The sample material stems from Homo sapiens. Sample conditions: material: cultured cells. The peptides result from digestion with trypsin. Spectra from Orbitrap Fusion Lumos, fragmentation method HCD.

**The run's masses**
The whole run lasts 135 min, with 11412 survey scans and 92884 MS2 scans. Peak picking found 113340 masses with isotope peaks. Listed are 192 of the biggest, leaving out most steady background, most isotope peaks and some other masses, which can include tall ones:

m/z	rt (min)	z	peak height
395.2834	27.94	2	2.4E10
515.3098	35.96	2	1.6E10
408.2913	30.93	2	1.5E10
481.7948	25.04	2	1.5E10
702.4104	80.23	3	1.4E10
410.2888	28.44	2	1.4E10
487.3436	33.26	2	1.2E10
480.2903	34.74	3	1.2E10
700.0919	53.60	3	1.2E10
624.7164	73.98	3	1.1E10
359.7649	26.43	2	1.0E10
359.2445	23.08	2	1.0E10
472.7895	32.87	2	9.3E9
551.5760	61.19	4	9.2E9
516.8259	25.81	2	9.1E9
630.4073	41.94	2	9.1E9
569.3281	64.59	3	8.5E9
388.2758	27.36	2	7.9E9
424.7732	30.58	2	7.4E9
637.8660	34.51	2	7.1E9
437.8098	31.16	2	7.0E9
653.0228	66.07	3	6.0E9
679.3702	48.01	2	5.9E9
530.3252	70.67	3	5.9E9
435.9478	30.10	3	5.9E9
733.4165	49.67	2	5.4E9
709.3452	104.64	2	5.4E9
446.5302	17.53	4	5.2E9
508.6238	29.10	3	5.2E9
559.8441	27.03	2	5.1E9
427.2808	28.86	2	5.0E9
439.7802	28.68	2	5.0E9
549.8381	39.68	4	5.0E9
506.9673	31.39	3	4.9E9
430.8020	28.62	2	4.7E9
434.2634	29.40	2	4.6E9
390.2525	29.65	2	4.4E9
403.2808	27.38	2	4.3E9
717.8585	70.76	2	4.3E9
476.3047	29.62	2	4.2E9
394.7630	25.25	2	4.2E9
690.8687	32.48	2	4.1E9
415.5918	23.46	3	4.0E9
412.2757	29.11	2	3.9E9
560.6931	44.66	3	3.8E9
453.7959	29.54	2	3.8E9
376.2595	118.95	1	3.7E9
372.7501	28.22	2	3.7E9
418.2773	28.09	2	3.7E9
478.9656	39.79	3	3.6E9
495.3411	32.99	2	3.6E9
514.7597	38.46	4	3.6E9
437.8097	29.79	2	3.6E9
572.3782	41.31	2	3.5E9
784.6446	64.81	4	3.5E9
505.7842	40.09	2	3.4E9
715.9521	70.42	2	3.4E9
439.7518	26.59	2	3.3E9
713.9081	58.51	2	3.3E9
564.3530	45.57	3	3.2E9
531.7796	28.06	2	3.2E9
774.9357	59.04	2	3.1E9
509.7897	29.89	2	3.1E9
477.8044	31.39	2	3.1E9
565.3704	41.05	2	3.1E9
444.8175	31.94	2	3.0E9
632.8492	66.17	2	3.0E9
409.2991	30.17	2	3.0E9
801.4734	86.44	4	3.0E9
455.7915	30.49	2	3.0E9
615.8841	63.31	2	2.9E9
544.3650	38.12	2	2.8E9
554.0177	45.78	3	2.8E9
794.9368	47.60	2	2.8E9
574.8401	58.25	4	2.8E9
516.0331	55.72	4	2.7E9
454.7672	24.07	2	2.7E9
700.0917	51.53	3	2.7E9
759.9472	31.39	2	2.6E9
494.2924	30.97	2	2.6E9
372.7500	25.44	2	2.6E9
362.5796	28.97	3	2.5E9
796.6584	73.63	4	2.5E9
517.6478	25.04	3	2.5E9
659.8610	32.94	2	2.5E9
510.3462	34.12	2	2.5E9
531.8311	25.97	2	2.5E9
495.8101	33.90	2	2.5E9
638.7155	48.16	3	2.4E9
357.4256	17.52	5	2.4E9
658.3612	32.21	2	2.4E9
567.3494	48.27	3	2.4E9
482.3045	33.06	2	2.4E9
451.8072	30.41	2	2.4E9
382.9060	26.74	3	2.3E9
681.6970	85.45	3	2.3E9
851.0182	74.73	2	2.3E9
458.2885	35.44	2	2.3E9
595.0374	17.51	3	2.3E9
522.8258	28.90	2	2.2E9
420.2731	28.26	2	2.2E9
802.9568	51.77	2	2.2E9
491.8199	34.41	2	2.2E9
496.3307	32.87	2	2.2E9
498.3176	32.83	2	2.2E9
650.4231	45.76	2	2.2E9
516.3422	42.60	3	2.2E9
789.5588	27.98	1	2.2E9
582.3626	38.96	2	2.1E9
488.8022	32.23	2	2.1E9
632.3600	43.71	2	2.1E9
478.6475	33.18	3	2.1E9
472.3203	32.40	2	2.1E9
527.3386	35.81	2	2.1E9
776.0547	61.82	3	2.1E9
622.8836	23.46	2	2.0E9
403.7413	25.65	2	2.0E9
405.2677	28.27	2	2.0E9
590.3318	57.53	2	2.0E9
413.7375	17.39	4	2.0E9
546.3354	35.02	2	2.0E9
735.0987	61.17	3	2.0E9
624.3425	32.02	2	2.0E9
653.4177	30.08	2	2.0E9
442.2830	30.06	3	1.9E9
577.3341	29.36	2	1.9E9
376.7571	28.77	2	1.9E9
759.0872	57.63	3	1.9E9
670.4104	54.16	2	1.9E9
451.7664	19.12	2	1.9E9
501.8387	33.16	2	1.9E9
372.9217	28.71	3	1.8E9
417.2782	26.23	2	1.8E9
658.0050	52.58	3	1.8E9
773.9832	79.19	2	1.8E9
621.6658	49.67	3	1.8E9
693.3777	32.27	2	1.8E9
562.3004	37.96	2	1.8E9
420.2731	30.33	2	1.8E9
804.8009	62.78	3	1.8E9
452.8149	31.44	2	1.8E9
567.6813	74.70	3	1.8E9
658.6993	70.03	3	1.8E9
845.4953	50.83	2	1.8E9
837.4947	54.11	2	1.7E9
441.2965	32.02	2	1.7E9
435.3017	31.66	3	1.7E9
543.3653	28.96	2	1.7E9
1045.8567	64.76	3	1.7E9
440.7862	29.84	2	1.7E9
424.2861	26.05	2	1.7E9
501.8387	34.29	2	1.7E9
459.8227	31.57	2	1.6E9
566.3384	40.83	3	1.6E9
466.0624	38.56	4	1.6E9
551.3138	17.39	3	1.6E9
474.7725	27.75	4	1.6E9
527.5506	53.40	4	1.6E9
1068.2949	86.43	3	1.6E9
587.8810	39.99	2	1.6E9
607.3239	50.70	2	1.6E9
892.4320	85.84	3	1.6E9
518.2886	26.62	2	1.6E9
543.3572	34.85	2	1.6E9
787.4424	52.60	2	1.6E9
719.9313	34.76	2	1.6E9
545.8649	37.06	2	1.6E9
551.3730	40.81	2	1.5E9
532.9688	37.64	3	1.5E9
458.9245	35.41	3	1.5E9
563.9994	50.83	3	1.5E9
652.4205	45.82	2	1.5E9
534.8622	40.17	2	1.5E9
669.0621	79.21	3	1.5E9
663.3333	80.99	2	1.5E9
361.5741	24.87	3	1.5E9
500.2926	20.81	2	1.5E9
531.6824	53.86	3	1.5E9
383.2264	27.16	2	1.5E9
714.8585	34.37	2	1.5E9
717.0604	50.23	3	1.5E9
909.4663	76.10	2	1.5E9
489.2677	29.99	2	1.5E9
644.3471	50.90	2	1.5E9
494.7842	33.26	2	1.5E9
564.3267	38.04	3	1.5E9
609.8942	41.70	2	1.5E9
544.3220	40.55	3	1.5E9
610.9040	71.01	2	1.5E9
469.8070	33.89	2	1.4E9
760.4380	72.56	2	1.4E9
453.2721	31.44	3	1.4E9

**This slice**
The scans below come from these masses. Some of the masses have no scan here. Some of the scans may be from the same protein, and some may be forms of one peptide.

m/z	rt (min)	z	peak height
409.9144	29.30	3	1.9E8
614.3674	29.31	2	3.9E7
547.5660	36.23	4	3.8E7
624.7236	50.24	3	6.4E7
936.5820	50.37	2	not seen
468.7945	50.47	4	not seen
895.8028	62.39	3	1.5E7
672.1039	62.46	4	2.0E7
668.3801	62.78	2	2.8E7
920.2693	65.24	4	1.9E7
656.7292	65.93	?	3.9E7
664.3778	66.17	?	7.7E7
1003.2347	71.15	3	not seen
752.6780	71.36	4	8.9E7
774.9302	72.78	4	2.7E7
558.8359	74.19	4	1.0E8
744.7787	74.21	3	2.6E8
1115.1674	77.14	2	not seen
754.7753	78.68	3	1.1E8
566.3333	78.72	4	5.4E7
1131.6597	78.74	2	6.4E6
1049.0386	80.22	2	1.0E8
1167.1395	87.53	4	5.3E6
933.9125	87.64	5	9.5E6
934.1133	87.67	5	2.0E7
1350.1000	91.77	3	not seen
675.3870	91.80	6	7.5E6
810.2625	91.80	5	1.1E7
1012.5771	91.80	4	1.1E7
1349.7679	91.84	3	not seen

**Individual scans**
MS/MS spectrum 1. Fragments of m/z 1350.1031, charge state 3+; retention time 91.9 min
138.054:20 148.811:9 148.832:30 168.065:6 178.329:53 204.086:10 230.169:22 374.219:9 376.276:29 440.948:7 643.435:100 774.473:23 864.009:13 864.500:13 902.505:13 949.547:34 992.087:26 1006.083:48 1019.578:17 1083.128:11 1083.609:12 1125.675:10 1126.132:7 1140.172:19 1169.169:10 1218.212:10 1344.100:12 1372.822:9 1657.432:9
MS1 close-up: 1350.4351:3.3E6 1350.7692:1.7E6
Explained peaks: 230.169 = intact tag, 376.276 = y_1, 643.435 = y_4, 774.473 = y_5, 864.009 = b_14^2, 949.547 = b_17^2, 1006.083 = b_18^2, 1083.128 = b_20^2, 1344.100 = precursor-NH3^3, 1372.822 = b_10, 1657.432 = y_30-H2O^2
Interpretation: (+229.16)-GSLGATGEIK(+229.16)GPTVGGGLPGIGVQGLEGNLQMPGIK(+229.16) as its M+1 isotope
Conf.: strong
Alternative assignments: none found
From: Neuroblast differentiation-associated protein AHNAK (AHNAK, Q09666)

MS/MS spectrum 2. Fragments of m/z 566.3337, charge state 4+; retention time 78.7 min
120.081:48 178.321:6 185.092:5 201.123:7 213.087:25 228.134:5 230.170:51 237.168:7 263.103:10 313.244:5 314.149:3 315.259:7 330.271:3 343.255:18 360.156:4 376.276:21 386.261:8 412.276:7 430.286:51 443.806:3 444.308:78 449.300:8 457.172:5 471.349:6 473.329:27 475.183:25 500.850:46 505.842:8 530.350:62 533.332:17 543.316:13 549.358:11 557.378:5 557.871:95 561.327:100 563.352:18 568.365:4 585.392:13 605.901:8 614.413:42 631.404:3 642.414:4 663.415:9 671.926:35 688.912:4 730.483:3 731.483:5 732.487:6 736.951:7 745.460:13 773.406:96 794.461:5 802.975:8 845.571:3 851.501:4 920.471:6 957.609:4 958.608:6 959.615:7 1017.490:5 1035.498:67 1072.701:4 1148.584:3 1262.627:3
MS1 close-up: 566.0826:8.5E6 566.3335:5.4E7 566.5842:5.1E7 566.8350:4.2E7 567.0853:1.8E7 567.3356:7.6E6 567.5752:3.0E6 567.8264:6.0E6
Explained peaks: 120.081 = Imm-F, 185.092 = internal PD-CO, 213.087 = internal PD, 228.134 = internal LN, 230.170 = intact tag, 237.168 = y_2^2, 263.103 = internal DF, 315.259 = a_1, 343.255 = b_1, 360.156 = internal PDF, 376.276 = y_1, 412.276 = b_2-H2O, 430.286 = b_2, 444.308 = y_4^2, 471.349 = internal LK(+229.16), 473.329 = y_2, 475.183 = internal PDFD, 500.850 = y_5^2, 530.350 = y_3, 533.332 = a_3, 543.316 = b_3-H2O, 549.358 = y_6-NH3^2, 557.871 = y_6^2, 561.327 = b_3, 585.392 = internal NLK(+229.16), 605.901 = y_7-NH3^2, 614.413 = y_7^2, 642.414 = internal NLK(+229.16)G, 663.415 = y_8-NH3^2, 671.926 = y_8^2, 736.951 = y_9-NH3^2, 745.460 = y_9^2, 773.406 = b_5, 794.461 = y_10-NH3^2, 802.975 = y_10^2, 851.501 = y_11^2, 920.471 = b_6, 1017.490 = b_7-H2O, 1035.498 = b_7, 1148.584 = b_8, 1262.627 = b_9
Interpretation: (+229.16)-ISMPDFDLNLK(+229.16)GPK(+229.16)
Conf.: very strong
Alternative assignments: none found
From: Neuroblast differentiation-associated protein AHNAK (AHNAK, Q09666)

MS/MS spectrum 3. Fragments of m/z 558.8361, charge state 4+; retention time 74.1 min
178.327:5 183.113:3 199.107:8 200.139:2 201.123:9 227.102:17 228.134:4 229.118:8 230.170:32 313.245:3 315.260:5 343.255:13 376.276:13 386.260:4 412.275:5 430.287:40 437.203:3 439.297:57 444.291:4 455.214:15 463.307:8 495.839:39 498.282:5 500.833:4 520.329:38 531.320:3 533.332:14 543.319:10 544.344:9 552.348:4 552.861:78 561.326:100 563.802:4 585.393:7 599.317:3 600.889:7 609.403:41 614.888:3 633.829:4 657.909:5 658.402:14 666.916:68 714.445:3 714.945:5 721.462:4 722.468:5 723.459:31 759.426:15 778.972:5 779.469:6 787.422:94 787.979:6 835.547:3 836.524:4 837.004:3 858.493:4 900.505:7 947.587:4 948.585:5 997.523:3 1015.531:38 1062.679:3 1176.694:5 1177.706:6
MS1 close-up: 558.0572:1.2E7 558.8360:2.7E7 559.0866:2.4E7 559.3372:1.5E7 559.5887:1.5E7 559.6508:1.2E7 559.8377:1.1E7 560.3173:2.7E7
Explained peaks: 199.107 = internal PE-CO, 200.139 = internal LN-CO, 201.123 = internal ID-CO, 227.102 = internal PE, 228.134 = internal LN, 229.118 = internal ID, 230.170 = intact tag, 315.260 = a_1, 343.255 = b_1, 376.276 = y_1, 412.275 = b_2-H2O, 430.287 = b_2, 439.297 = y_4^2, 455.214 = internal PEID, 463.307 = y_2, 495.839 = y_5^2, 520.329 = y_3, 533.332 = a_3, 543.319 = b_3-H2O, 544.344 = y_6-NH3^2, 552.861 = y_6^2, 561.326 = b_3, 585.393 = internal NLK(+229.16), 600.889 = y_7-NH3^2, 609.403 = y_7^2, 657.909 = y_8-H2O^2, 658.402 = y_8-NH3^2, 666.916 = y_8^2, 714.945 = y_9-NH3^2, 723.459 = y_9^2, 759.426 = a_5, 778.972 = y_10-H2O^2, 779.469 = y_10-NH3^2, 787.422 = b_5, 787.979 = y_10^2, 900.505 = b_6, 997.523 = b_7-H2O, 1015.531 = b_7
Interpretation: (+229.16)-ISMPEIDLNLK(+229.16)GSK(+229.16)
Conf.: very strong
Alternative assignments: none found
From: Neuroblast differentiation-associated protein AHNAK (AHNAK, Q09666)

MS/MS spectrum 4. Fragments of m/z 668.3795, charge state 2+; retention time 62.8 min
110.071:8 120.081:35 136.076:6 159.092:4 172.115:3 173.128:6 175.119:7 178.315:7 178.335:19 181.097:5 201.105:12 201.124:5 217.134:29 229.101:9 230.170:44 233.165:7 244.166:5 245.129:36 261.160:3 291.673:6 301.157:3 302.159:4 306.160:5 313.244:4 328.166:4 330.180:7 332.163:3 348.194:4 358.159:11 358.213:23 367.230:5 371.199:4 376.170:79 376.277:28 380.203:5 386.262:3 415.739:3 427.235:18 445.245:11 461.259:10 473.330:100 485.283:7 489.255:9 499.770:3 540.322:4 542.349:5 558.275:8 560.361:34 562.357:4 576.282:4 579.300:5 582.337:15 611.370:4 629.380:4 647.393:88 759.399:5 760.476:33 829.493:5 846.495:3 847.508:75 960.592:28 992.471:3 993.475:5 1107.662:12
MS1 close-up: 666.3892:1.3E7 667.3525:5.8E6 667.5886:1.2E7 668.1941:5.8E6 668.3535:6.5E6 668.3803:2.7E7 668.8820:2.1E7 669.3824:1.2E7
Explained peaks: 120.081 = Imm-F, 173.128 = internal LS-CO, 201.105 = a_2, 201.124 = internal LS, 217.134 = internal PF-CO, 229.101 = b_2, 230.170 = intact tag, 233.165 = internal FL-CO, 245.129 = internal PF, 261.160 = internal FL, 330.180 = internal FLS-H2O, 348.194 = internal FLS, 358.159 = b_3-H2O, 358.213 = internal PFL, 376.170 = b_3, 376.277 = y_1, 445.245 = internal PFLS, 461.259 = a_4, 473.330 = y_2, 489.255 = b_4, 542.349 = y_3-H2O, 558.275 = b_5-H2O, 560.361 = y_3, 576.282 = b_5, 629.380 = y_4-H2O, 647.393 = y_4, 760.476 = y_5, 829.493 = y_6-H2O, 847.508 = y_6, 960.592 = y_7, 1107.662 = y_8
Interpretation: MPFLSISSPK(+229.16)
Conf.: very strong
Alternative assignments: none found
From: Neuroblast differentiation-associated protein AHNAK (AHNAK, Q09666)

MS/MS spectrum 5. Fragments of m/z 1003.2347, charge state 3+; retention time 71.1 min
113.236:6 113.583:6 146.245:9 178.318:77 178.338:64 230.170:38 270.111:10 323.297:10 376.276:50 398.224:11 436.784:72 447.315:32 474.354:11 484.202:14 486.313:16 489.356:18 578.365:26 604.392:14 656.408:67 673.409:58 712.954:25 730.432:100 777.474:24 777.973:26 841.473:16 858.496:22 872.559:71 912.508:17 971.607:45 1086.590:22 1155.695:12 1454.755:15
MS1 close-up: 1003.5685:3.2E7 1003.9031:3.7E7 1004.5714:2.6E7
Explained peaks: 230.170 = intact tag, 270.111 = internal GPD, 376.276 = y_1, 436.784 = b_4^2, 447.315 = y_2, 486.313 = b_5^2, 578.365 = b_7^2, 656.408 = b_9^2, 673.409 = y_4, 712.954 = b_10^2, 730.432 = y_5, 777.474 = b_11^2, 777.973 = b_11^2 iso1, 841.473 = y_6-NH3, 858.496 = y_6, 872.559 = b_4, 1086.590 = y_8, 1155.695 = b_7, 1454.755 = y_12
Interpretation: (+229.16)-IK(+229.16)GDVPSVGLEGPDVDLQGPEAK(+229.16)
Conf.: very strong
Alternative assignments: none found
From: Neuroblast differentiation-associated protein AHNAK (AHNAK, Q09666)

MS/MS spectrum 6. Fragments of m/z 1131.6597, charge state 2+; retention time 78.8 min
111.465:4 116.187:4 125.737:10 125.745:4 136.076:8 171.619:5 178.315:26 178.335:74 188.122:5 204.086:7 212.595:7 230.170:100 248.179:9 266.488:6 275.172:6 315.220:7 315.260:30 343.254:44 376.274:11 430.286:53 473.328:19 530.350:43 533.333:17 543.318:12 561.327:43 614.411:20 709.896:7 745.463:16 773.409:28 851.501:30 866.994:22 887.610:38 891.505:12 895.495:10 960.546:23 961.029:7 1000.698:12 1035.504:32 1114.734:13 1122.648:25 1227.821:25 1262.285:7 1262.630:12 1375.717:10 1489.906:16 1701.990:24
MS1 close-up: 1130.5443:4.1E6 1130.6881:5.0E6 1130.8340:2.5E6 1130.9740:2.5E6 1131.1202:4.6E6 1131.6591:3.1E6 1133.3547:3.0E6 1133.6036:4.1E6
The same neutral mass as scan 2, in a different charge state and at about the same time. The peaks in common include that scan's b_7, b_9, y_1, y_2, y_3, y_7^2, y_9^2 and y_11^2.
Explained peaks: 230.170 = intact tag, 315.260 = a_1, 343.254 = b_1, 376.274 = y_1, 430.286 = b_2, 473.328 = y_2, 530.350 = y_3, 533.333 = a_3, 543.318 = b_3-H2O, 561.327 = b_3, 614.411 = y_7^2, 745.463 = y_9^2, 773.409 = b_5, 851.501 = y_11^2, 866.994 = b_11^2, 887.610 = y_4, 895.495 = b_12^2, 960.546 = y_13^2, 1000.698 = y_5, 1035.504 = b_7, 1114.734 = y_6, 1122.648 = precursor-H2O^2, 1227.821 = y_7, 1262.630 = b_9, 1375.717 = b_10, 1489.906 = y_9, 1701.990 = y_11
Interpretation: (+229.16)-ISMPDFDLNLK(+229.16)GPK(+229.16)
Conf.: very strong
Alternative assignments: none found
From: Neuroblast differentiation-associated protein AHNAK (AHNAK, Q09666)

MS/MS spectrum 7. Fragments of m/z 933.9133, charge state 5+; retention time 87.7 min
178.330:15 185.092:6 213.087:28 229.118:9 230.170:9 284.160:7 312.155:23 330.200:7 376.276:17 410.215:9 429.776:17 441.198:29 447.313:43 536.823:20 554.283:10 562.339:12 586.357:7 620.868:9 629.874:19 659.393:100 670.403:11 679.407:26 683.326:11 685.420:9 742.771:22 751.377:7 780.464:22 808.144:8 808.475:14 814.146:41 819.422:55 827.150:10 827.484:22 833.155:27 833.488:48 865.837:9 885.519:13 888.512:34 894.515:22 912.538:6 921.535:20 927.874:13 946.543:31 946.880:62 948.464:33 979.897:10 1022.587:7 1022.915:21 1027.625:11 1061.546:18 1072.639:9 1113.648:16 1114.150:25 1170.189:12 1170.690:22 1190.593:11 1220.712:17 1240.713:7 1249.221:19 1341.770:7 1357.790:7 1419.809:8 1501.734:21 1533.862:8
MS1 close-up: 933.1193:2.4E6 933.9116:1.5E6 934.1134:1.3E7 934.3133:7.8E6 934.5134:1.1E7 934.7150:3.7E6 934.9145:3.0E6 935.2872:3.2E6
Explained peaks: 185.092 = internal PS, 213.087 = internal PD, 229.118 = internal DL, 230.170 = intact tag, 284.160 = internal SVP, 312.155 = internal VPD, 330.200 = y_4^2, 376.276 = y_1, 410.215 = y_5^2, 429.776 = b_4^2, 441.198 = internal EVPD, 447.313 = y_2, 536.823 = b_6^2, 554.283 = internal PDVEL, 562.339 = y_3, 586.357 = b_7^2, 620.868 = b_8-H2O^2, 629.874 = b_8^2, 659.393 = y_4, 670.403 = b_9-H2O^2, 679.407 = b_9^2, 683.326 = internal PDVELE, 685.420 = b_13^3, 742.771 = b_15^3, 751.377 = y_11^2, 780.464 = b_16^3, 814.146 = b_17^3, 819.422 = y_5, 833.155 = b_18^3, 833.488 = b_18^3 iso1, 894.515 = b_20^3, 946.543 = b_22^3, 946.880 = b_22^3 iso1, 948.464 = y_6, 1022.587 = b_24^3, 1022.915 = b_24^3 iso1, 1027.625 = b_13^2, 1061.546 = y_7, 1072.639 = b_6, 1113.648 = b_15^2, 1114.150 = b_15^2 iso1, 1170.189 = b_16^2, 1170.690 = b_16^2 iso1, 1190.593 = y_8, 1220.712 = b_17^2, 1249.221 = b_18^2, 1501.734 = y_11
Interpretation: (+229.16)-VK(+229.16)GDVDVSVPK(+229.16)LEGDLTGPSVGVEVPDVELEC(+57.02)PDAK(+229.16)
Conf.: very strong
Alternative assignments: none found
From: Neuroblast differentiation-associated protein AHNAK (AHNAK, Q09666)

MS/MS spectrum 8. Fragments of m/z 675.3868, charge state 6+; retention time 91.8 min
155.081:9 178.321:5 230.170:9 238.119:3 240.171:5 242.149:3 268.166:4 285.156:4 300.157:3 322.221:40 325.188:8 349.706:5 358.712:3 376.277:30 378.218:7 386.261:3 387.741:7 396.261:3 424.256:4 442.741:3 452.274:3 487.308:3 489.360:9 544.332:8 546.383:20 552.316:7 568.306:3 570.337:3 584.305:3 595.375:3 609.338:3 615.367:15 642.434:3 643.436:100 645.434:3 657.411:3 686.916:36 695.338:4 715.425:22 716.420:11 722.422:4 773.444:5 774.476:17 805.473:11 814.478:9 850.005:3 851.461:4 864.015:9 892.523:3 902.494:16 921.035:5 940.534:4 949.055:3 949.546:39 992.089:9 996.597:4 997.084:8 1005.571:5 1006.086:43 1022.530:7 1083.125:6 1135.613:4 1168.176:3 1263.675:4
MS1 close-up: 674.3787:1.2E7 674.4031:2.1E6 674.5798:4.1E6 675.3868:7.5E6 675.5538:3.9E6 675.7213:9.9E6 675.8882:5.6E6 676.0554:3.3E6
Explained peaks: 155.081 = internal GP, 230.170 = intact tag, 242.149 = internal LQ, 268.166 = internal GLP, 285.156 = internal GVQ, 300.157 = internal GEI, 322.221 = y_4^2, 325.188 = internal GGLP, 376.277 = y_1, 387.741 = y_5^2, 424.256 = internal PGIGV, 487.308 = b_3, 489.360 = y_2, 544.332 = b_4, 546.383 = y_3, 552.316 = internal PGIGVQ, 615.367 = b_5, 643.436 = y_4, 657.411 = internal GEIK(+229.16), 686.916 = b_10^2, 715.425 = b_11^2, 716.420 = b_6, 773.444 = b_7, 774.476 = y_5, 805.473 = b_13-H2O^2, 814.478 = b_13^2, 864.015 = b_14^2, 892.523 = b_15^2, 921.035 = b_16^2, 940.534 = b_17-H2O^2, 949.546 = b_17^2, 997.084 = b_18-H2O^2, 1006.086 = b_18^2, 1083.125 = b_20^2, 1168.176 = b_22^2
Interpretation: (+229.16)-GSLGATGEIK(+229.16)GPTVGGGLPGIGVQGLEGNLQMPGIK(+229.16)
Conf.: very strong
Alternative assignments: none found
From: Neuroblast differentiation-associated protein AHNAK (AHNAK, Q09666)

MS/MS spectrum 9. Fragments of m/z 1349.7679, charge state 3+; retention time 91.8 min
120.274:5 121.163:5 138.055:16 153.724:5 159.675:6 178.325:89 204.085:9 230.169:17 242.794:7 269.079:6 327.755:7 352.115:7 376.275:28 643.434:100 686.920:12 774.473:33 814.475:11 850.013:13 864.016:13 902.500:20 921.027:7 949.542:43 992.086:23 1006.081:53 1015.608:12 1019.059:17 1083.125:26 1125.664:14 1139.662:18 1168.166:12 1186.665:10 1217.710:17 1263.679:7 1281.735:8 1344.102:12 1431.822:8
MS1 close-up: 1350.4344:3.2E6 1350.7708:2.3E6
The same neutral mass as scan 8, at another charge and at about the same time. The peaks in common include that scan's b_16^2, b_17^2, b_18^2, b_20^2, b_22^2, y_1, y_4 and y_5.
Explained peaks: 230.169 = intact tag, 376.275 = y_1, 643.434 = y_4, 686.920 = b_10^2, 774.473 = y_5, 814.475 = b_13^2, 864.016 = b_14^2, 921.027 = b_16^2, 949.542 = b_17^2, 1006.081 = b_18^2, 1015.608 = y_7, 1019.059 = y_18^2, 1083.125 = b_20^2, 1139.662 = b_21^2, 1168.166 = b_22^2, 1186.665 = y_9, 1217.710 = b_23^2, 1281.735 = b_24^2, 1344.102 = precursor-NH3^3
Interpretation: (+229.16)-GSLGATGEIK(+229.16)GPTVGGGLPGIGVQGLEGNLQMPGIK(+229.16)
Conf.: strong
Alternative assignments: none found
From: Neuroblast differentiation-associated protein AHNAK (AHNAK, Q09666)

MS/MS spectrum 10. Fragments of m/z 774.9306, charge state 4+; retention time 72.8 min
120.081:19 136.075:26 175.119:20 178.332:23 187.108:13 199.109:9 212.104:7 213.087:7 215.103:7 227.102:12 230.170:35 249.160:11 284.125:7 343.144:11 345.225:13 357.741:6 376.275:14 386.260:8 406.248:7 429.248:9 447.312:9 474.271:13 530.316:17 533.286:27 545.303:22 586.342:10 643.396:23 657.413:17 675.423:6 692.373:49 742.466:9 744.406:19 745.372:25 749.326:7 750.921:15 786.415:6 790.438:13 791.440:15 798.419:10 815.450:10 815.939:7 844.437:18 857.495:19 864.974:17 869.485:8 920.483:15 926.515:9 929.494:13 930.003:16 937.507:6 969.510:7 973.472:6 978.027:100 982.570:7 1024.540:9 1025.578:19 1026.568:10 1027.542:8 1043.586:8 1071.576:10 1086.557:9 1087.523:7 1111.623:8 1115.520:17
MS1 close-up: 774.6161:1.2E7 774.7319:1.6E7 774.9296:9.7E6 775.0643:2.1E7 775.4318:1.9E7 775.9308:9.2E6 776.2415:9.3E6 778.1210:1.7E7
Explained peaks: 175.119 = y_1, 187.108 = internal VS, 199.109 = internal PE-CO, 213.087 = internal PD, 215.103 = internal DV, 227.102 = internal PE, 230.170 = intact tag, 429.248 = b_6^2, 530.316 = internal K(+229.16)GD, 533.286 = y_4, 643.396 = b_4, 657.413 = internal EGK(+229.16)L, 742.466 = b_5, 745.372 = y_6, 750.921 = y_11^2, 790.438 = b_13-NH3^2, 815.450 = y_12^2, 844.437 = y_7, 857.495 = b_6, 864.974 = y_13^2, 920.483 = y_14-H2O^2, 929.494 = y_14^2, 930.003 = y_14^2 iso1, 969.510 = y_15-NH3^2, 973.472 = y_8, 978.027 = y_15^2, 1025.578 = b_8-H2O, 1026.568 = b_8-NH3, 1027.542 = y_16^2, 1043.586 = b_8, 1086.557 = y_9, 1111.623 = y_18-H2O^2
Interpretation: IK(+229.16)GDVDVSVPEVEGK(+229.16)LEVPDMNIR
Conf.: very strong
Alternative assignments: none found
From: Neuroblast differentiation-associated protein AHNAK (AHNAK, Q09666)

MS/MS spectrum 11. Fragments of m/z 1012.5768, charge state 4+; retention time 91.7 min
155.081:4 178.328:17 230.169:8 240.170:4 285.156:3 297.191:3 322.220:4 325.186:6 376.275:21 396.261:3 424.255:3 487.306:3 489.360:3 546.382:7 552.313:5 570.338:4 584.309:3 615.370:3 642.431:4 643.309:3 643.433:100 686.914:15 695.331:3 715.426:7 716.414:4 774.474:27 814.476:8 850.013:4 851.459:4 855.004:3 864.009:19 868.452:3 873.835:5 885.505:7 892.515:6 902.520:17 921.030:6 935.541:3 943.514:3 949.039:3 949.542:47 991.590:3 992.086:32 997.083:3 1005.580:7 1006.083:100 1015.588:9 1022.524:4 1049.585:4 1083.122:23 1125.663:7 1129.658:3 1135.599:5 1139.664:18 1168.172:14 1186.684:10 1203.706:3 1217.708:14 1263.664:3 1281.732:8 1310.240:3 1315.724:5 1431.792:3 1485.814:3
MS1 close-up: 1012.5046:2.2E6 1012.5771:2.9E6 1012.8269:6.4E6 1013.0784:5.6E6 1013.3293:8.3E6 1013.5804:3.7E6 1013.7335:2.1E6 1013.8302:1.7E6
Same neutral mass as scan 8, in a different charge state and at about the same time. The peaks in common include that scan's b_20^2, b_22^2, y_1, y_2, y_3, y_4, y_4^2 and y_5.
Explained peaks: 155.081 = internal GP, 230.169 = intact tag, 285.156 = internal GVQ, 322.220 = y_4^2, 325.186 = internal GGLP, 376.275 = y_1, 424.255 = internal PGIGV, 487.306 = b_3, 489.360 = y_2, 546.382 = y_3, 552.313 = internal PGIGVQ, 615.370 = b_5, 643.433 = y_4, 686.914 = b_10^2, 715.426 = b_11^2, 716.414 = b_6, 774.474 = y_5, 814.476 = b_13^2, 855.004 = b_14-H2O^2, 864.009 = b_14^2, 892.515 = b_15^2, 921.030 = b_16^2, 949.542 = b_17^2, 997.083 = b_18-H2O^2, 1006.083 = b_18^2, 1083.122 = b_20^2, 1129.658 = y_8, 1139.664 = b_21^2, 1168.172 = b_22^2, 1186.684 = y_9, 1217.708 = b_23^2, 1281.732 = b_24^2, 1310.240 = b_25^2, 1315.724 = y_10, 1485.814 = y_12
Interpretation: (+229.16)-GSLGATGEIK(+229.16)GPTVGGGLPGIGVQGLEGNLQMPGIK(+229.16)
Conf.: very strong
Alternative assignments: none found
From: Neuroblast differentiation-associated protein AHNAK (AHNAK, Q09666)

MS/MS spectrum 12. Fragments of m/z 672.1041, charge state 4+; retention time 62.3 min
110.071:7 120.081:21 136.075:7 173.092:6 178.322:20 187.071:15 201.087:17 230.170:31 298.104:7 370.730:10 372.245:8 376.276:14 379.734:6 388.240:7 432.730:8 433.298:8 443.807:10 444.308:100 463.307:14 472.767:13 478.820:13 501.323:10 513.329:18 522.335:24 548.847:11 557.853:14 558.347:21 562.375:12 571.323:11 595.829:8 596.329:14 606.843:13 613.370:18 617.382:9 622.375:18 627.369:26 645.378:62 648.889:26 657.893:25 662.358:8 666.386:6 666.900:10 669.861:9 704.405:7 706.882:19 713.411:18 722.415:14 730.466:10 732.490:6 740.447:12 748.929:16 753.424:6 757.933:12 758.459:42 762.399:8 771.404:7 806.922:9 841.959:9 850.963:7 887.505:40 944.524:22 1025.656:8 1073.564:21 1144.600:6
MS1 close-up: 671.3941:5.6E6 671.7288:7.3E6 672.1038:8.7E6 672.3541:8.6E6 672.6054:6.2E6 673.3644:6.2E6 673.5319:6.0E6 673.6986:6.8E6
Explained peaks: 173.092 = internal EA-CO, 187.071 = internal EG, 201.087 = internal EA, 230.170 = intact tag, 376.276 = y_1, 388.240 = b_2, 433.298 = y_2, 444.308 = y_4^2, 478.820 = y_5-H3PO4^2, 501.323 = b_3, 522.335 = y_6-H3PO4^2, 557.853 = y_7-H3PO4^2, 558.347 = b_4, 571.323 = y_6^2, 606.843 = y_7^2, 617.382 = a_5, 622.375 = y_8-H3PO4^2, 627.369 = b_5-H2O, 645.378 = b_5, 657.893 = y_9-H3PO4^2, 662.358 = y_8-H2O^2, 706.882 = y_9^2, 722.415 = y_10-H3PO4^2, 730.466 = a_6, 740.447 = b_6-H2O, 757.933 = y_11-H3PO4^2, 758.459 = b_6, 762.399 = y_10-H2O^2, 771.404 = y_10^2, 806.922 = y_11^2, 850.963 = y_13-H3PO4^2, 887.505 = b_7, 944.524 = b_8, 1073.564 = b_9, 1144.600 = b_10
Interpretation: (+229.16)-ASLGSLEGEAEAEASS(+79.97)PK(+229.16)GK(+229.16)
Conf.: strong
Alternative assignments: none found
From: Neuroblast differentiation-associated protein AHNAK (AHNAK, Q09666)

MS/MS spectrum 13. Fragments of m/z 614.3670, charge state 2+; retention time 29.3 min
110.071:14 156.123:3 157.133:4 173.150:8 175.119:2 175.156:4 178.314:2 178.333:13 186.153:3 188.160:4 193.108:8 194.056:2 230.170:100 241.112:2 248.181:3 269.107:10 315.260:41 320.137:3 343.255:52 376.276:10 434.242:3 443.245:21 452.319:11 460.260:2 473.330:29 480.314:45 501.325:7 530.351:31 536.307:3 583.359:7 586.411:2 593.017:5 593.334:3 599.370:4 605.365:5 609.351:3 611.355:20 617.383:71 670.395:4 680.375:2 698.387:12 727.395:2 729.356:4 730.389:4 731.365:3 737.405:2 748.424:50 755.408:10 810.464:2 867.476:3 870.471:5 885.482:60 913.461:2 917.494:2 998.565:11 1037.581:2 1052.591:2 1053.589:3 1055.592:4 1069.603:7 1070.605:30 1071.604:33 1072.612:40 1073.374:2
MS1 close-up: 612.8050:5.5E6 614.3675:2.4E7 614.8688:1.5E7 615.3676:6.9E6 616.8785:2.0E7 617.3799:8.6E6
Explained peaks: 110.071 = Imm-H, 230.170 = intact tag, 241.112 = internal HM-CO, 269.107 = internal HM, 315.260 = a_1, 343.255 = b_1, 376.276 = y_1, 434.242 = y_6-H2O^2, 443.245 = y_6^2, 452.319 = a_2, 473.330 = y_2, 480.314 = b_2, 530.351 = y_3, 583.359 = a_3, 599.370 = y_4-H2O, 605.365 = precursor-H2O^2, 611.355 = b_3, 617.383 = y_4, 670.395 = a_4, 680.375 = b_4-H2O, 698.387 = b_4, 737.405 = b_5-H2O, 748.424 = y_5, 755.408 = b_5, 867.476 = y_6-H2O, 885.482 = y_6
Interpretation: (+229.16)-IHMSGPK(+229.16)
Conf.: very strong
Alternative assignments: none found
From: Neuroblast differentiation-associated protein AHNAK (AHNAK, Q09666)

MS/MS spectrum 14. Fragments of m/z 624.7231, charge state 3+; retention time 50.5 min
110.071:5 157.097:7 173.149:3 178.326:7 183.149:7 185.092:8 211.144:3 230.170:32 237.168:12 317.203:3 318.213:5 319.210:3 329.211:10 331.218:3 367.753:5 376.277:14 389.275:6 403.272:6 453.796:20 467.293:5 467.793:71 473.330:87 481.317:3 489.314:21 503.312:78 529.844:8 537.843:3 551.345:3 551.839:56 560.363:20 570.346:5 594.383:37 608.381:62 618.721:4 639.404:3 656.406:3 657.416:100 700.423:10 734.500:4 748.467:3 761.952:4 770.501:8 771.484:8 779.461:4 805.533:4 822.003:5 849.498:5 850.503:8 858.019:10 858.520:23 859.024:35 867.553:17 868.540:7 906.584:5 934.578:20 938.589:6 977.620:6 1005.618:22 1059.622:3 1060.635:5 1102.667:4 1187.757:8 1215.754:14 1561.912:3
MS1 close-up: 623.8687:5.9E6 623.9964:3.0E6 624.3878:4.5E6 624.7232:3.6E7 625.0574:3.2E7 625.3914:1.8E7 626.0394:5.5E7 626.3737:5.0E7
Explained peaks: 157.097 = internal PS-CO, 183.149 = internal PL-CO, 185.092 = internal PS, 211.144 = internal PL, 230.170 = intact tag, 237.168 = y_2^2, 329.211 = y_4^2, 367.753 = b_2^2, 376.277 = y_1, 403.272 = b_3^2, 467.793 = b_4^2, 473.330 = y_2, 503.312 = b_5^2, 551.839 = b_6^2, 560.363 = y_3, 608.381 = b_7^2, 618.721 = precursor-H2O^3, 639.404 = y_4-H2O, 657.416 = y_4, 700.423 = b_9^2, 734.500 = b_2, 748.467 = y_10^2, 770.501 = y_5, 805.533 = b_3, 867.553 = y_6, 906.584 = a_4, 934.578 = b_4, 938.589 = y_7, 977.620 = a_5, 1005.618 = b_5, 1102.667 = b_6, 1187.757 = a_7, 1215.754 = b_7
Interpretation: (+229.16)-FK(+229.16)AEAPLPSPK(+229.16)
Conf.: very strong
Alternative assignments: none found
From: Neuroblast differentiation-associated protein AHNAK (AHNAK, Q09666)

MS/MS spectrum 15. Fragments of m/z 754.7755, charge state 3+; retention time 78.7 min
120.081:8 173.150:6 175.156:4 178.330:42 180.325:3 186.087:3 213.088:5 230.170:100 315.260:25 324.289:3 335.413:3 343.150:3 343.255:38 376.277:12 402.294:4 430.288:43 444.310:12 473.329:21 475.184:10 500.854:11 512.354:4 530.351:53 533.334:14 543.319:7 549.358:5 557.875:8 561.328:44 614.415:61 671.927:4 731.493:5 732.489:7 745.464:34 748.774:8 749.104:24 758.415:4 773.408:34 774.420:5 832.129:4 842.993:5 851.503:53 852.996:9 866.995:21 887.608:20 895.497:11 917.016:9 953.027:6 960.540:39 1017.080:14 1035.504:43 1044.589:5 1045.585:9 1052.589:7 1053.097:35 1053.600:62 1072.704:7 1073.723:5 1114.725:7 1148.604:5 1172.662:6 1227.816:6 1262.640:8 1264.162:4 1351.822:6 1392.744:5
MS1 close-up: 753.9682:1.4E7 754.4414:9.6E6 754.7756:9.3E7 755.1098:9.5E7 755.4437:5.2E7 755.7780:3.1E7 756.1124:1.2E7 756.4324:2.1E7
The same neutral mass as scan 6, in a different charge state and at about the same time. Recurring here: scan 6's y_3, y_4, y_6, y_7, y_7^2, y_9^2, y_11^2 and y_13^2.
Explained peaks: 120.081 = Imm-F, 213.088 = internal PD, 230.170 = intact tag, 315.260 = a_1, 343.255 = b_1, 376.277 = y_1, 402.294 = a_2, 430.288 = b_2, 444.310 = y_4^2, 473.329 = y_2, 475.184 = internal PDFD, 500.854 = y_5^2, 530.351 = y_3, 533.334 = a_3, 543.319 = b_3-H2O, 549.358 = y_6-NH3^2, 557.875 = y_6^2, 561.328 = b_3, 614.415 = y_7^2, 671.927 = y_8^2, 745.464 = y_9^2, 748.774 = precursor-H2O^3, 749.104 = precursor-NH3^3, 773.408 = b_5, 842.993 = y_11-NH3^2, 851.503 = y_11^2, 866.995 = b_11^2, 887.608 = y_4, 895.497 = b_12^2, 917.016 = y_12^2, 960.540 = y_13^2, 1035.504 = b_7, 1114.725 = y_6, 1148.604 = b_8, 1227.816 = y_7, 1262.640 = b_9
Interpretation: (+229.16)-ISMPDFDLNLK(+229.16)GPK(+229.16)
Conf.: very strong
Alternative assignments: none found
From: Neuroblast differentiation-associated protein AHNAK (AHNAK, Q09666)

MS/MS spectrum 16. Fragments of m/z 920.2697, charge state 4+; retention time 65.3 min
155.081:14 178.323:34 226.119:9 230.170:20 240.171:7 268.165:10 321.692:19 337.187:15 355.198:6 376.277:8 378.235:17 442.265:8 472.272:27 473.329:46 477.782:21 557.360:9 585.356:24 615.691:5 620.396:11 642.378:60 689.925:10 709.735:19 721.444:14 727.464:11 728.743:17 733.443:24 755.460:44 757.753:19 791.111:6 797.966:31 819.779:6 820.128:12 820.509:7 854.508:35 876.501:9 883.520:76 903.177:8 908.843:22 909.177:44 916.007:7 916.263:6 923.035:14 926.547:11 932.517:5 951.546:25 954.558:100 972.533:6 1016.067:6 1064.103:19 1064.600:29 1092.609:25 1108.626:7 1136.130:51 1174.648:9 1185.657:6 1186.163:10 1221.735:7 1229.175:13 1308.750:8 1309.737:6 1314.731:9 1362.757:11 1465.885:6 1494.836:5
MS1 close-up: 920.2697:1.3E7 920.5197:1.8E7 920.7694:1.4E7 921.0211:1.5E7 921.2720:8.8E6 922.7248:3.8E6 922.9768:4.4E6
Explained peaks: 155.081 = internal PG, 226.119 = internal PQ, 230.170 = intact tag, 268.165 = internal PGL, 355.198 = internal PGLS, 376.277 = y_1, 472.272 = b_3, 473.329 = y_2, 557.360 = a_4, 585.356 = b_4, 615.691 = y_13^3, 620.396 = y_3, 642.378 = b_5, 689.925 = y_9^2, 709.735 = y_16^3, 721.444 = y_4, 727.464 = a_6, 728.743 = y_17^3, 733.443 = y_10^2, 755.460 = b_6, 757.753 = y_18^3, 797.966 = y_11^2, 819.779 = y_20^3, 820.509 = y_5, 854.508 = y_12^2, 876.501 = y_22^3, 883.520 = b_7, 908.843 = y_23^3, 909.177 = y_23^3 iso1, 916.007 = precursor-NH3^4, 916.263 = precursor-NH3^4 iso1, 923.035 = y_13^2, 932.517 = y_24^3, 951.546 = y_14^2, 954.558 = b_8, 1064.103 = y_16^2, 1064.600 = y_16^2 iso1, 1092.609 = y_17^2, 1108.626 = b_10, 1136.130 = y_18^2, 1185.657 = y_19^2, 1186.163 = y_19^2 iso1, 1229.175 = y_20^2, 1308.750 = b_12, 1362.757 = y_23^2, 1465.885 = y_10, 1494.836 = b_14
Interpretation: (+229.16)-GGQIGLQAPGLSVSGPQGHLESGSGK(+229.16)VTFPK(+229.16)
Conf.: very strong
Alternative assignments: none found
From: Neuroblast differentiation-associated protein AHNAK (AHNAK, Q09666)

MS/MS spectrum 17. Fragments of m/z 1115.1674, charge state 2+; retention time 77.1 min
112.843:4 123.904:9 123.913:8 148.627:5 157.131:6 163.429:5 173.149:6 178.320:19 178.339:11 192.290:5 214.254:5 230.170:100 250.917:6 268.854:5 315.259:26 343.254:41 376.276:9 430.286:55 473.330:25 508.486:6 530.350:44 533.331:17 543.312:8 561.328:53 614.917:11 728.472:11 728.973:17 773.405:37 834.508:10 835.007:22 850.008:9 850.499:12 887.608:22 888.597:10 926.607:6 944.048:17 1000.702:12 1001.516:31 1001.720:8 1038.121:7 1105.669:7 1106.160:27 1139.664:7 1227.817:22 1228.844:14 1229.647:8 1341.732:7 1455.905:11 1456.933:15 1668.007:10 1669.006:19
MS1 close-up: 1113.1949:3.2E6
Explained peaks: -
Interpretation: unassigned

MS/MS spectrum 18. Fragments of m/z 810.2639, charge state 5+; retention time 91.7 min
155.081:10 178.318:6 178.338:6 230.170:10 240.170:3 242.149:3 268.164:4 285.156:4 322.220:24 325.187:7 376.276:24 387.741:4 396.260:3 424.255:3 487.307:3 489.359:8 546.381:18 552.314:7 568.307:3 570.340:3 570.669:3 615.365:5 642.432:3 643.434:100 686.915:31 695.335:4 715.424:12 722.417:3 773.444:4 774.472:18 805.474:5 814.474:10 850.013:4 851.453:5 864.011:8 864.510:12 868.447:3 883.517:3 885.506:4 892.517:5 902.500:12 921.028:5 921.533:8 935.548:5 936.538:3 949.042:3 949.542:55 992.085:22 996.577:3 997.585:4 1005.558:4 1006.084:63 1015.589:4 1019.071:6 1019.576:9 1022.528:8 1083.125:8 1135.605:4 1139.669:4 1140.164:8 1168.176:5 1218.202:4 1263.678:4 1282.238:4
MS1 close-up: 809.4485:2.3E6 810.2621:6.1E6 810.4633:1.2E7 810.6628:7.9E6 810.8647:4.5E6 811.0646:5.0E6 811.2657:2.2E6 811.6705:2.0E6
The same neutral mass as scan 9, in a different charge state and at about the same time. Shared peaks include scan 9's b_18^2, b_20^2, b_21^2, b_22^2, y_1, y_4, y_5 and y_18^2.
Explained peaks: 155.081 = internal GP, 230.170 = intact tag, 242.149 = internal LQ, 268.164 = internal GLP, 285.156 = internal GVQ, 322.220 = y_4^2, 325.187 = internal GGLP, 376.276 = y_1, 387.741 = y_5^2, 424.255 = internal PGIGV, 487.307 = b_3, 489.359 = y_2, 546.381 = y_3, 552.314 = internal PGIGVQ, 615.365 = b_5, 643.434 = y_4, 686.915 = b_10^2, 715.424 = b_11^2, 773.444 = b_7, 774.472 = y_5, 805.474 = b_13-H2O^2, 814.474 = b_13^2, 864.011 = b_14^2, 864.510 = b_14^2 iso1, 883.517 = b_15-H2O^2, 892.517 = b_15^2, 921.028 = b_16^2, 921.533 = b_16^2 iso1, 949.542 = b_17^2, 1006.084 = b_18^2, 1019.071 = y_18^2, 1019.576 = y_18^2 iso1, 1083.125 = b_20^2, 1139.669 = b_21^2, 1140.164 = b_21^2 iso1, 1168.176 = b_22^2
Interpretation: (+229.16)-GSLGATGEIK(+229.16)GPTVGGGLPGIGVQGLEGNLQMPGIK(+229.16)
Conf.: very strong
Alternative assignments: none found
From: Neuroblast differentiation-associated protein AHNAK (AHNAK, Q09666)

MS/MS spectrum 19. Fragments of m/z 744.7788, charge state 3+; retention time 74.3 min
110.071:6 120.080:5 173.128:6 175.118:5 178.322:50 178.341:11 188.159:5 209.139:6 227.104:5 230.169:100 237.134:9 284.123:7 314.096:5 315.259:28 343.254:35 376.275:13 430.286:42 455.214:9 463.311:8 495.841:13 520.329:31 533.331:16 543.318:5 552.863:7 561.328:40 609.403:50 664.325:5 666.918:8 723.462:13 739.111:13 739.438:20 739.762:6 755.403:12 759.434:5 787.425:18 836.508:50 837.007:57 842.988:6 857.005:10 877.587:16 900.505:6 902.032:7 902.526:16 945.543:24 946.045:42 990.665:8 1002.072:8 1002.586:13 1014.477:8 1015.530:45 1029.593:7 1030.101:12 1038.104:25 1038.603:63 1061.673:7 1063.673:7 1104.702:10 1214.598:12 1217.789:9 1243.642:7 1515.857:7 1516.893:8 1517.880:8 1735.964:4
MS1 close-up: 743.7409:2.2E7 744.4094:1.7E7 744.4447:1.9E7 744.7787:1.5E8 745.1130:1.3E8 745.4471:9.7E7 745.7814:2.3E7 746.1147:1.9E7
Same neutral mass as scan 3, in a different charge state and at about the same time. Recurring here: scan 3's y_1, y_2, y_3, y_5^2, y_6^2, y_7^2, y_8^2 and y_9^2.
Explained peaks: 227.104 = internal PE, 230.169 = intact tag, 315.259 = a_1, 343.254 = b_1, 376.275 = y_1, 430.286 = b_2, 455.214 = internal PEID, 463.311 = y_2, 495.841 = y_5^2, 520.329 = y_3, 533.331 = a_3, 543.318 = b_3-H2O, 552.863 = y_6^2, 561.328 = b_3, 609.403 = y_7^2, 666.918 = y_8^2, 723.462 = y_9^2, 739.111 = precursor-NH3^3, 787.425 = b_5, 836.508 = y_11^2, 837.007 = y_11^2 iso1, 857.005 = b_11^2, 877.587 = y_4, 900.505 = b_6, 902.032 = y_12^2, 945.543 = y_13^2, 946.045 = y_13^2 iso1, 990.665 = y_5, 1015.530 = b_7, 1104.702 = y_6, 1217.789 = y_7
Interpretation: (+229.16)-ISMPEIDLNLK(+229.16)GSK(+229.16)
Conf.: very strong
Alternative assignments: none found
From: Neuroblast differentiation-associated protein AHNAK (AHNAK, Q09666)

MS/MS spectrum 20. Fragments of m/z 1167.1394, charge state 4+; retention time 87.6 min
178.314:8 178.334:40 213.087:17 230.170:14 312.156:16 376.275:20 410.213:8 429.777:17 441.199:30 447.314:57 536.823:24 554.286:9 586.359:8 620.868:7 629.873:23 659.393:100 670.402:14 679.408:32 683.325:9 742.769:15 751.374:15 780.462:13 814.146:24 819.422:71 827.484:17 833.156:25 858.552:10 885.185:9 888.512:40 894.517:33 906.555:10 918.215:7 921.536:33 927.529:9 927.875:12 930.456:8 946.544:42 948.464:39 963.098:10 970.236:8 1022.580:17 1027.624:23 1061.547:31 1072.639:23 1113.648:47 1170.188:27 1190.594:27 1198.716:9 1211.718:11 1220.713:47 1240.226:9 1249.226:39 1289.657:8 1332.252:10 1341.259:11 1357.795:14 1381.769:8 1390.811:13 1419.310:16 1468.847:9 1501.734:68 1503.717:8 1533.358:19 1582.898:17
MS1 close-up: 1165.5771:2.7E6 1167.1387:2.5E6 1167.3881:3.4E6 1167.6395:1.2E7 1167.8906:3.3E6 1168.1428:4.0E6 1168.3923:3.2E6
Same neutral mass as scan 7, at another charge and at about the same time. Shared peaks include that scan's y_4, y_5, y_5^2, y_6, y_7, y_8, y_11 and y_11^2.
Explained peaks: 213.087 = internal PD, 230.170 = intact tag, 312.156 = internal VPD, 376.275 = y_1, 410.213 = y_5^2, 429.777 = b_4^2, 441.199 = internal EVPD, 447.314 = y_2, 536.823 = b_6^2, 586.359 = b_7^2, 620.868 = b_8-H2O^2, 629.873 = b_8^2, 659.393 = y_4, 670.402 = b_9-H2O^2, 679.408 = b_9^2, 683.325 = internal PDVELE, 742.769 = b_15^3, 751.374 = y_11^2, 780.462 = b_16^3, 814.146 = b_17^3, 819.422 = y_5, 833.156 = b_18^3, 858.552 = b_4, 894.517 = b_20^3, 906.555 = b_11^2, 927.529 = b_21^3, 930.456 = y_6-H2O, 946.544 = b_22^3, 948.464 = y_6, 963.098 = b_12^2, 1022.580 = b_24^3, 1027.624 = b_13^2, 1061.547 = y_7, 1072.639 = b_6, 1113.648 = b_15^2, 1170.188 = b_16^2, 1190.594 = y_8, 1211.718 = b_17-H2O^2, 1220.713 = b_17^2, 1240.226 = b_18-H2O^2, 1249.226 = b_18^2, 1289.657 = y_9, 1332.252 = b_20-H2O^2, 1341.259 = b_20^2, 1357.795 = b_9, 1390.811 = b_21^2, 1419.310 = b_22^2, 1468.847 = b_23^2, 1501.734 = y_11, 1533.358 = b_24^2, 1582.898 = b_25^2
Interpretation: (+229.16)-VK(+229.16)GDVDVSVPK(+229.16)LEGDLTGPSVGVEVPDVELEC(+57.02)PDAK(+229.16)
Conf.: very strong
Alternative assignments: none found
From: Neuroblast differentiation-associated protein AHNAK (AHNAK, Q09666)

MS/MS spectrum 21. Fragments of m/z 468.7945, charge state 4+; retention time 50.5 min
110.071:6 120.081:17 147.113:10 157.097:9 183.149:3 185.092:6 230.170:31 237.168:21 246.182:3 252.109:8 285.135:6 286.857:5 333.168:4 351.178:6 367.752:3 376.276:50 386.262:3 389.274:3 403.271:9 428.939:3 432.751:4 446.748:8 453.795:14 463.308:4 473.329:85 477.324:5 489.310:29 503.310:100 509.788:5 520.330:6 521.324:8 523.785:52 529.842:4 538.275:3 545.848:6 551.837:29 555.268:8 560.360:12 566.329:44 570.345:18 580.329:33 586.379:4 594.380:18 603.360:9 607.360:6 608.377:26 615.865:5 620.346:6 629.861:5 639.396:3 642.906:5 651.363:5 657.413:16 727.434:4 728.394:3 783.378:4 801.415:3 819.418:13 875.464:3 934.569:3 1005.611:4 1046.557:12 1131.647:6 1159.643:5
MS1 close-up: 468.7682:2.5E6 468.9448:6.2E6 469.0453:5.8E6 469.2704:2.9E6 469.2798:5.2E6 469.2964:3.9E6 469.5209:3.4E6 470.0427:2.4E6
Same neutral mass as scan 14, at another charge and at about the same time. Shared peaks include scan 14's b_5^2, b_6^2, b_7^2, y_1, y_2, y_2^2, y_3 and y_4.
Explained peaks: 120.081 = Imm-F, 157.097 = internal PS-CO, 185.092 = internal PS, 230.170 = intact tag, 237.168 = y_2^2, 367.752 = b_2^2, 376.276 = y_1, 403.271 = b_3^2, 473.329 = y_2, 503.310 = b_5^2, 551.837 = b_6^2, 560.360 = y_3, 608.377 = b_7^2, 639.396 = y_4-H2O, 657.413 = y_4, 934.569 = b_4, 1005.611 = b_5
Interpretation: (+229.16)-FK(+229.16)AEAPLPSPK(+229.16)
Conf.: very strong
Alternative assignments: none found
From: Neuroblast differentiation-associated protein AHNAK (AHNAK, Q09666)

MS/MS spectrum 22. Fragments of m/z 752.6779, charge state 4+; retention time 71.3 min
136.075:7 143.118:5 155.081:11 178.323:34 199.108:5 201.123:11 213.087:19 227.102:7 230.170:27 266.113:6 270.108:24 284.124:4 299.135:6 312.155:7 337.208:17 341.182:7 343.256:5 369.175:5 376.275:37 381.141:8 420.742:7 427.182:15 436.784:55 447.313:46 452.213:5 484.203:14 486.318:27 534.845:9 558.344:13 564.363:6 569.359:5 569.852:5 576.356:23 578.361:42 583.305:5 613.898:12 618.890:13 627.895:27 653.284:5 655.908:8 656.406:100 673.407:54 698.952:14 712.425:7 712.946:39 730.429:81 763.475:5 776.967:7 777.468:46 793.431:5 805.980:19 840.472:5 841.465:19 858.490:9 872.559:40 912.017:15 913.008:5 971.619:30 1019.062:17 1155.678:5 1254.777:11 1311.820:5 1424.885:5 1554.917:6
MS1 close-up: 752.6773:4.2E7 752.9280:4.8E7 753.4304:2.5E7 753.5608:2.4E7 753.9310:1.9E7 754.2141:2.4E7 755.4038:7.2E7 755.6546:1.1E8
The same neutral mass as scan 5, in a different charge state and at about the same time. Shared peaks include scan 5's b_9^2, b_10^2, b_11^2, y_1, y_2, y_4, y_5 and y_6.
Explained peaks: 155.081 = internal GP, 199.108 = internal PE-CO, 213.087 = internal PD, 227.102 = internal PE, 230.170 = intact tag, 266.113 = internal EGP-H2O, 270.108 = internal GPD, 284.124 = internal EGP, 312.155 = internal DVP, 337.208 = y_4^2, 341.182 = internal PSVG, 343.256 = b_1, 369.175 = internal GDVP, 376.275 = y_1, 420.742 = y_6-H2O^2, 427.182 = internal PDVD, 436.784 = b_4^2, 447.313 = y_2, 486.318 = b_5^2, 534.845 = b_6^2, 558.344 = y_3-H2O, 569.359 = b_7-H2O^2, 569.852 = b_7-NH3^2, 576.356 = y_3, 578.361 = b_7^2, 583.305 = internal PSVGLE, 618.890 = b_8-H2O^2, 627.895 = b_8^2, 656.406 = b_9^2, 673.407 = y_4, 712.425 = y_5-H2O, 712.946 = b_10^2, 730.429 = y_5, 777.468 = b_11^2, 805.980 = b_12^2, 840.472 = y_6-H2O, 841.465 = y_6-NH3, 858.490 = y_6, 872.559 = b_4, 912.017 = b_14^2, 1019.062 = b_16^2, 1254.777 = b_8, 1424.885 = b_10
Interpretation: (+229.16)-IK(+229.16)GDVPSVGLEGPDVDLQGPEAK(+229.16)
Conf.: very strong
Alternative assignments: none found
From: Neuroblast differentiation-associated protein AHNAK (AHNAK, Q09666)

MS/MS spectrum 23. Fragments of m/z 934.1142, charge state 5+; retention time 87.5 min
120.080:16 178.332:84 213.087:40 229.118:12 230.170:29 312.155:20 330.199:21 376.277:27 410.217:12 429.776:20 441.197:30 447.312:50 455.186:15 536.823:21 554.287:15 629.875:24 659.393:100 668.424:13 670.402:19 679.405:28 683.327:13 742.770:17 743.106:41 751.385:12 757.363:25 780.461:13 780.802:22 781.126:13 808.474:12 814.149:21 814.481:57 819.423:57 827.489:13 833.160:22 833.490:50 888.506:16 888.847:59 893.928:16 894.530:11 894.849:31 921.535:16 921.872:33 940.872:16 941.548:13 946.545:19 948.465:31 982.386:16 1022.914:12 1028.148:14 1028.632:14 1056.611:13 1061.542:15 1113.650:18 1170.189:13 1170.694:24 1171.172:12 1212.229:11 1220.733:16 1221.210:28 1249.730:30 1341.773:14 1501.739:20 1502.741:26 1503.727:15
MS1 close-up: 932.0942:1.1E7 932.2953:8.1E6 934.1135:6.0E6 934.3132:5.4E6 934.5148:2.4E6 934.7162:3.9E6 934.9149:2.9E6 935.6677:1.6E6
Explained peaks: 230.170 = intact tag, 312.155 = internal VPD, 330.199 = y_4^2, 376.277 = y_1, 410.217 = y_5^2, 429.776 = b_4^2, 441.197 = internal EVPD, 447.312 = y_2, 536.823 = b_6^2, 629.875 = b_8^2, 659.393 = y_4, 670.402 = b_9-H2O^2, 679.405 = b_9^2, 683.327 = internal PDVELE, 742.770 = b_15^3, 743.106 = b_15^3 iso1, 751.385 = y_11^2, 780.461 = b_16^3, 780.802 = b_16^3 iso1, 814.149 = b_17^3, 814.481 = b_17^3 iso1, 819.423 = y_5, 833.160 = b_18^3, 833.490 = b_18^3 iso1, 946.545 = b_22^3, 948.465 = y_6, 1061.542 = y_7, 1113.650 = b_15^2, 1170.189 = b_16^2, 1170.694 = b_16^2 iso1, 1220.733 = b_17^2, 1501.739 = y_11, 1502.741 = y_11 iso1
Interpretation: (+229.16)-VK(+229.16)GDVDVSVPK(+229.16)LEGDLTGPSVGVEVPDVELEC(+57.02)PDAK(+229.16) as its M+1 isotope
Conf.: strong
Alternative assignments: none found
From: Neuroblast differentiation-associated protein AHNAK (AHNAK, Q09666)

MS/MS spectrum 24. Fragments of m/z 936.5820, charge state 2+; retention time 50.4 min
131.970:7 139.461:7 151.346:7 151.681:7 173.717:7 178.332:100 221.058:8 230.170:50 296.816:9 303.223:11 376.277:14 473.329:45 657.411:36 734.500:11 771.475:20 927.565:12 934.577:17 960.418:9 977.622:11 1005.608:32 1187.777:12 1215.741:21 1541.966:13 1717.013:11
The same neutral mass as scan 21, in a different charge state and at about the same time. The peaks in common include scan 21's b_4, b_5, y_1, y_2 and y_4.
Explained peaks: 230.170 = intact tag, 376.277 = y_1, 473.329 = y_2, 657.411 = y_4, 734.500 = b_2, 927.565 = precursor-H2O^2, 934.577 = b_4, 977.622 = a_5, 1005.608 = b_5, 1215.741 = b_7
Interpretation: (+229.16)-FK(+229.16)AEAPLPSPK(+229.16)
Conf.: very strong
Alternative assignments: none found
From: Neuroblast differentiation-associated protein AHNAK (AHNAK, Q09666)

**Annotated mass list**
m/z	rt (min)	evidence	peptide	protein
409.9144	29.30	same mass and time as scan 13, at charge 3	(+229.16)-IHMSGPK(+229.16)	AHNAK
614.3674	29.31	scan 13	(+229.16)-IHMSGPK(+229.16)	AHNAK
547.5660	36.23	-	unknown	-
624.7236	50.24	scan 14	(+229.16)-FK(+229.16)AEAPLPSPK(+229.16)	AHNAK
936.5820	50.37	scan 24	(+229.16)-FK(+229.16)AEAPLPSPK(+229.16)	AHNAK
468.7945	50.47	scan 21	(+229.16)-FK(+229.16)AEAPLPSPK(+229.16)	AHNAK
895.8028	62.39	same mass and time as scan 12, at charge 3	(+229.16)-ASLGSLEGEAEAEASS(+79.97)PK(+229.16)GK(+229.16)	AHNAK
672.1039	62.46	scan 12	(+229.16)-ASLGSLEGEAEAEASS(+79.97)PK(+229.16)GK(+229.16)	AHNAK
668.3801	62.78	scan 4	MPFLSISSPK(+229.16)	AHNAK
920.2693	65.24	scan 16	(+229.16)-GGQIGLQAPGLSVSGPQGHLESGSGK(+229.16)VTFPK(+229.16)	AHNAK
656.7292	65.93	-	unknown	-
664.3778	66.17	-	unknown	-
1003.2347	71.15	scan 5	(+229.16)-IK(+229.16)GDVPSVGLEGPDVDLQGPEAK(+229.16)	AHNAK
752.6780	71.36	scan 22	(+229.16)-IK(+229.16)GDVPSVGLEGPDVDLQGPEAK(+229.16)	AHNAK
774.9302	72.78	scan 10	IK(+229.16)GDVDVSVPEVEGK(+229.16)LEVPDMNIR	AHNAK
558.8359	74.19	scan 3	(+229.16)-ISMPEIDLNLK(+229.16)GSK(+229.16)	AHNAK
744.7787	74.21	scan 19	(+229.16)-ISMPEIDLNLK(+229.16)GSK(+229.16)	AHNAK
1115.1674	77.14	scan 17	unknown	-
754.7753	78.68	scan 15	(+229.16)-ISMPDFDLNLK(+229.16)GPK(+229.16)	AHNAK
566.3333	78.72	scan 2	(+229.16)-ISMPDFDLNLK(+229.16)GPK(+229.16)	AHNAK
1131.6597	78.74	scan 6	(+229.16)-ISMPDFDLNLK(+229.16)GPK(+229.16)	AHNAK
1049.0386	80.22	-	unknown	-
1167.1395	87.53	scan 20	(+229.16)-VK(+229.16)GDVDVSVPK(+229.16)LEGDLTGPSVGVEVPDVELEC(+57.02)PDAK(+229.16)	AHNAK
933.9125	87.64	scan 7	(+229.16)-VK(+229.16)GDVDVSVPK(+229.16)LEGDLTGPSVGVEVPDVELEC(+57.02)PDAK(+229.16)	AHNAK
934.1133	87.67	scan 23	(+229.16)-VK(+229.16)GDVDVSVPK(+229.16)LEGDLTGPSVGVEVPDVELEC(+57.02)PDAK(+229.16) as its M+1 isotope	AHNAK
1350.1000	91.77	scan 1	(+229.16)-GSLGATGEIK(+229.16)GPTVGGGLPGIGVQGLEGNLQMPGIK(+229.16) as its M+1 isotope	AHNAK
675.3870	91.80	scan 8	(+229.16)-GSLGATGEIK(+229.16)GPTVGGGLPGIGVQGLEGNLQMPGIK(+229.16)	AHNAK
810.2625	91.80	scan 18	(+229.16)-GSLGATGEIK(+229.16)GPTVGGGLPGIGVQGLEGNLQMPGIK(+229.16)	AHNAK
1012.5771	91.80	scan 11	(+229.16)-GSLGATGEIK(+229.16)GPTVGGGLPGIGVQGLEGNLQMPGIK(+229.16)	AHNAK
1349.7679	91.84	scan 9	(+229.16)-GSLGATGEIK(+229.16)GPTVGGGLPGIGVQGLEGNLQMPGIK(+229.16)	AHNAK

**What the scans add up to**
- Scans 1, 2, 3, 4, 5, 6, 7, 8, 9, 10, 11, 12, 13, 14, 15, 16, 18, 19, 20, 21, 22, 23 and 24: 11 peptides of Neuroblast differentiation-associated protein AHNAK (AHNAK, Q09666). These scans cover residues 1936-1971, 2467-2490, 3293-3306, 3405-3414, 3671-3684, 5028-5034, 5102-5112, 5208-5230, 5463-5498, 5630-5660 and 5748-5767 of its 5890 residues.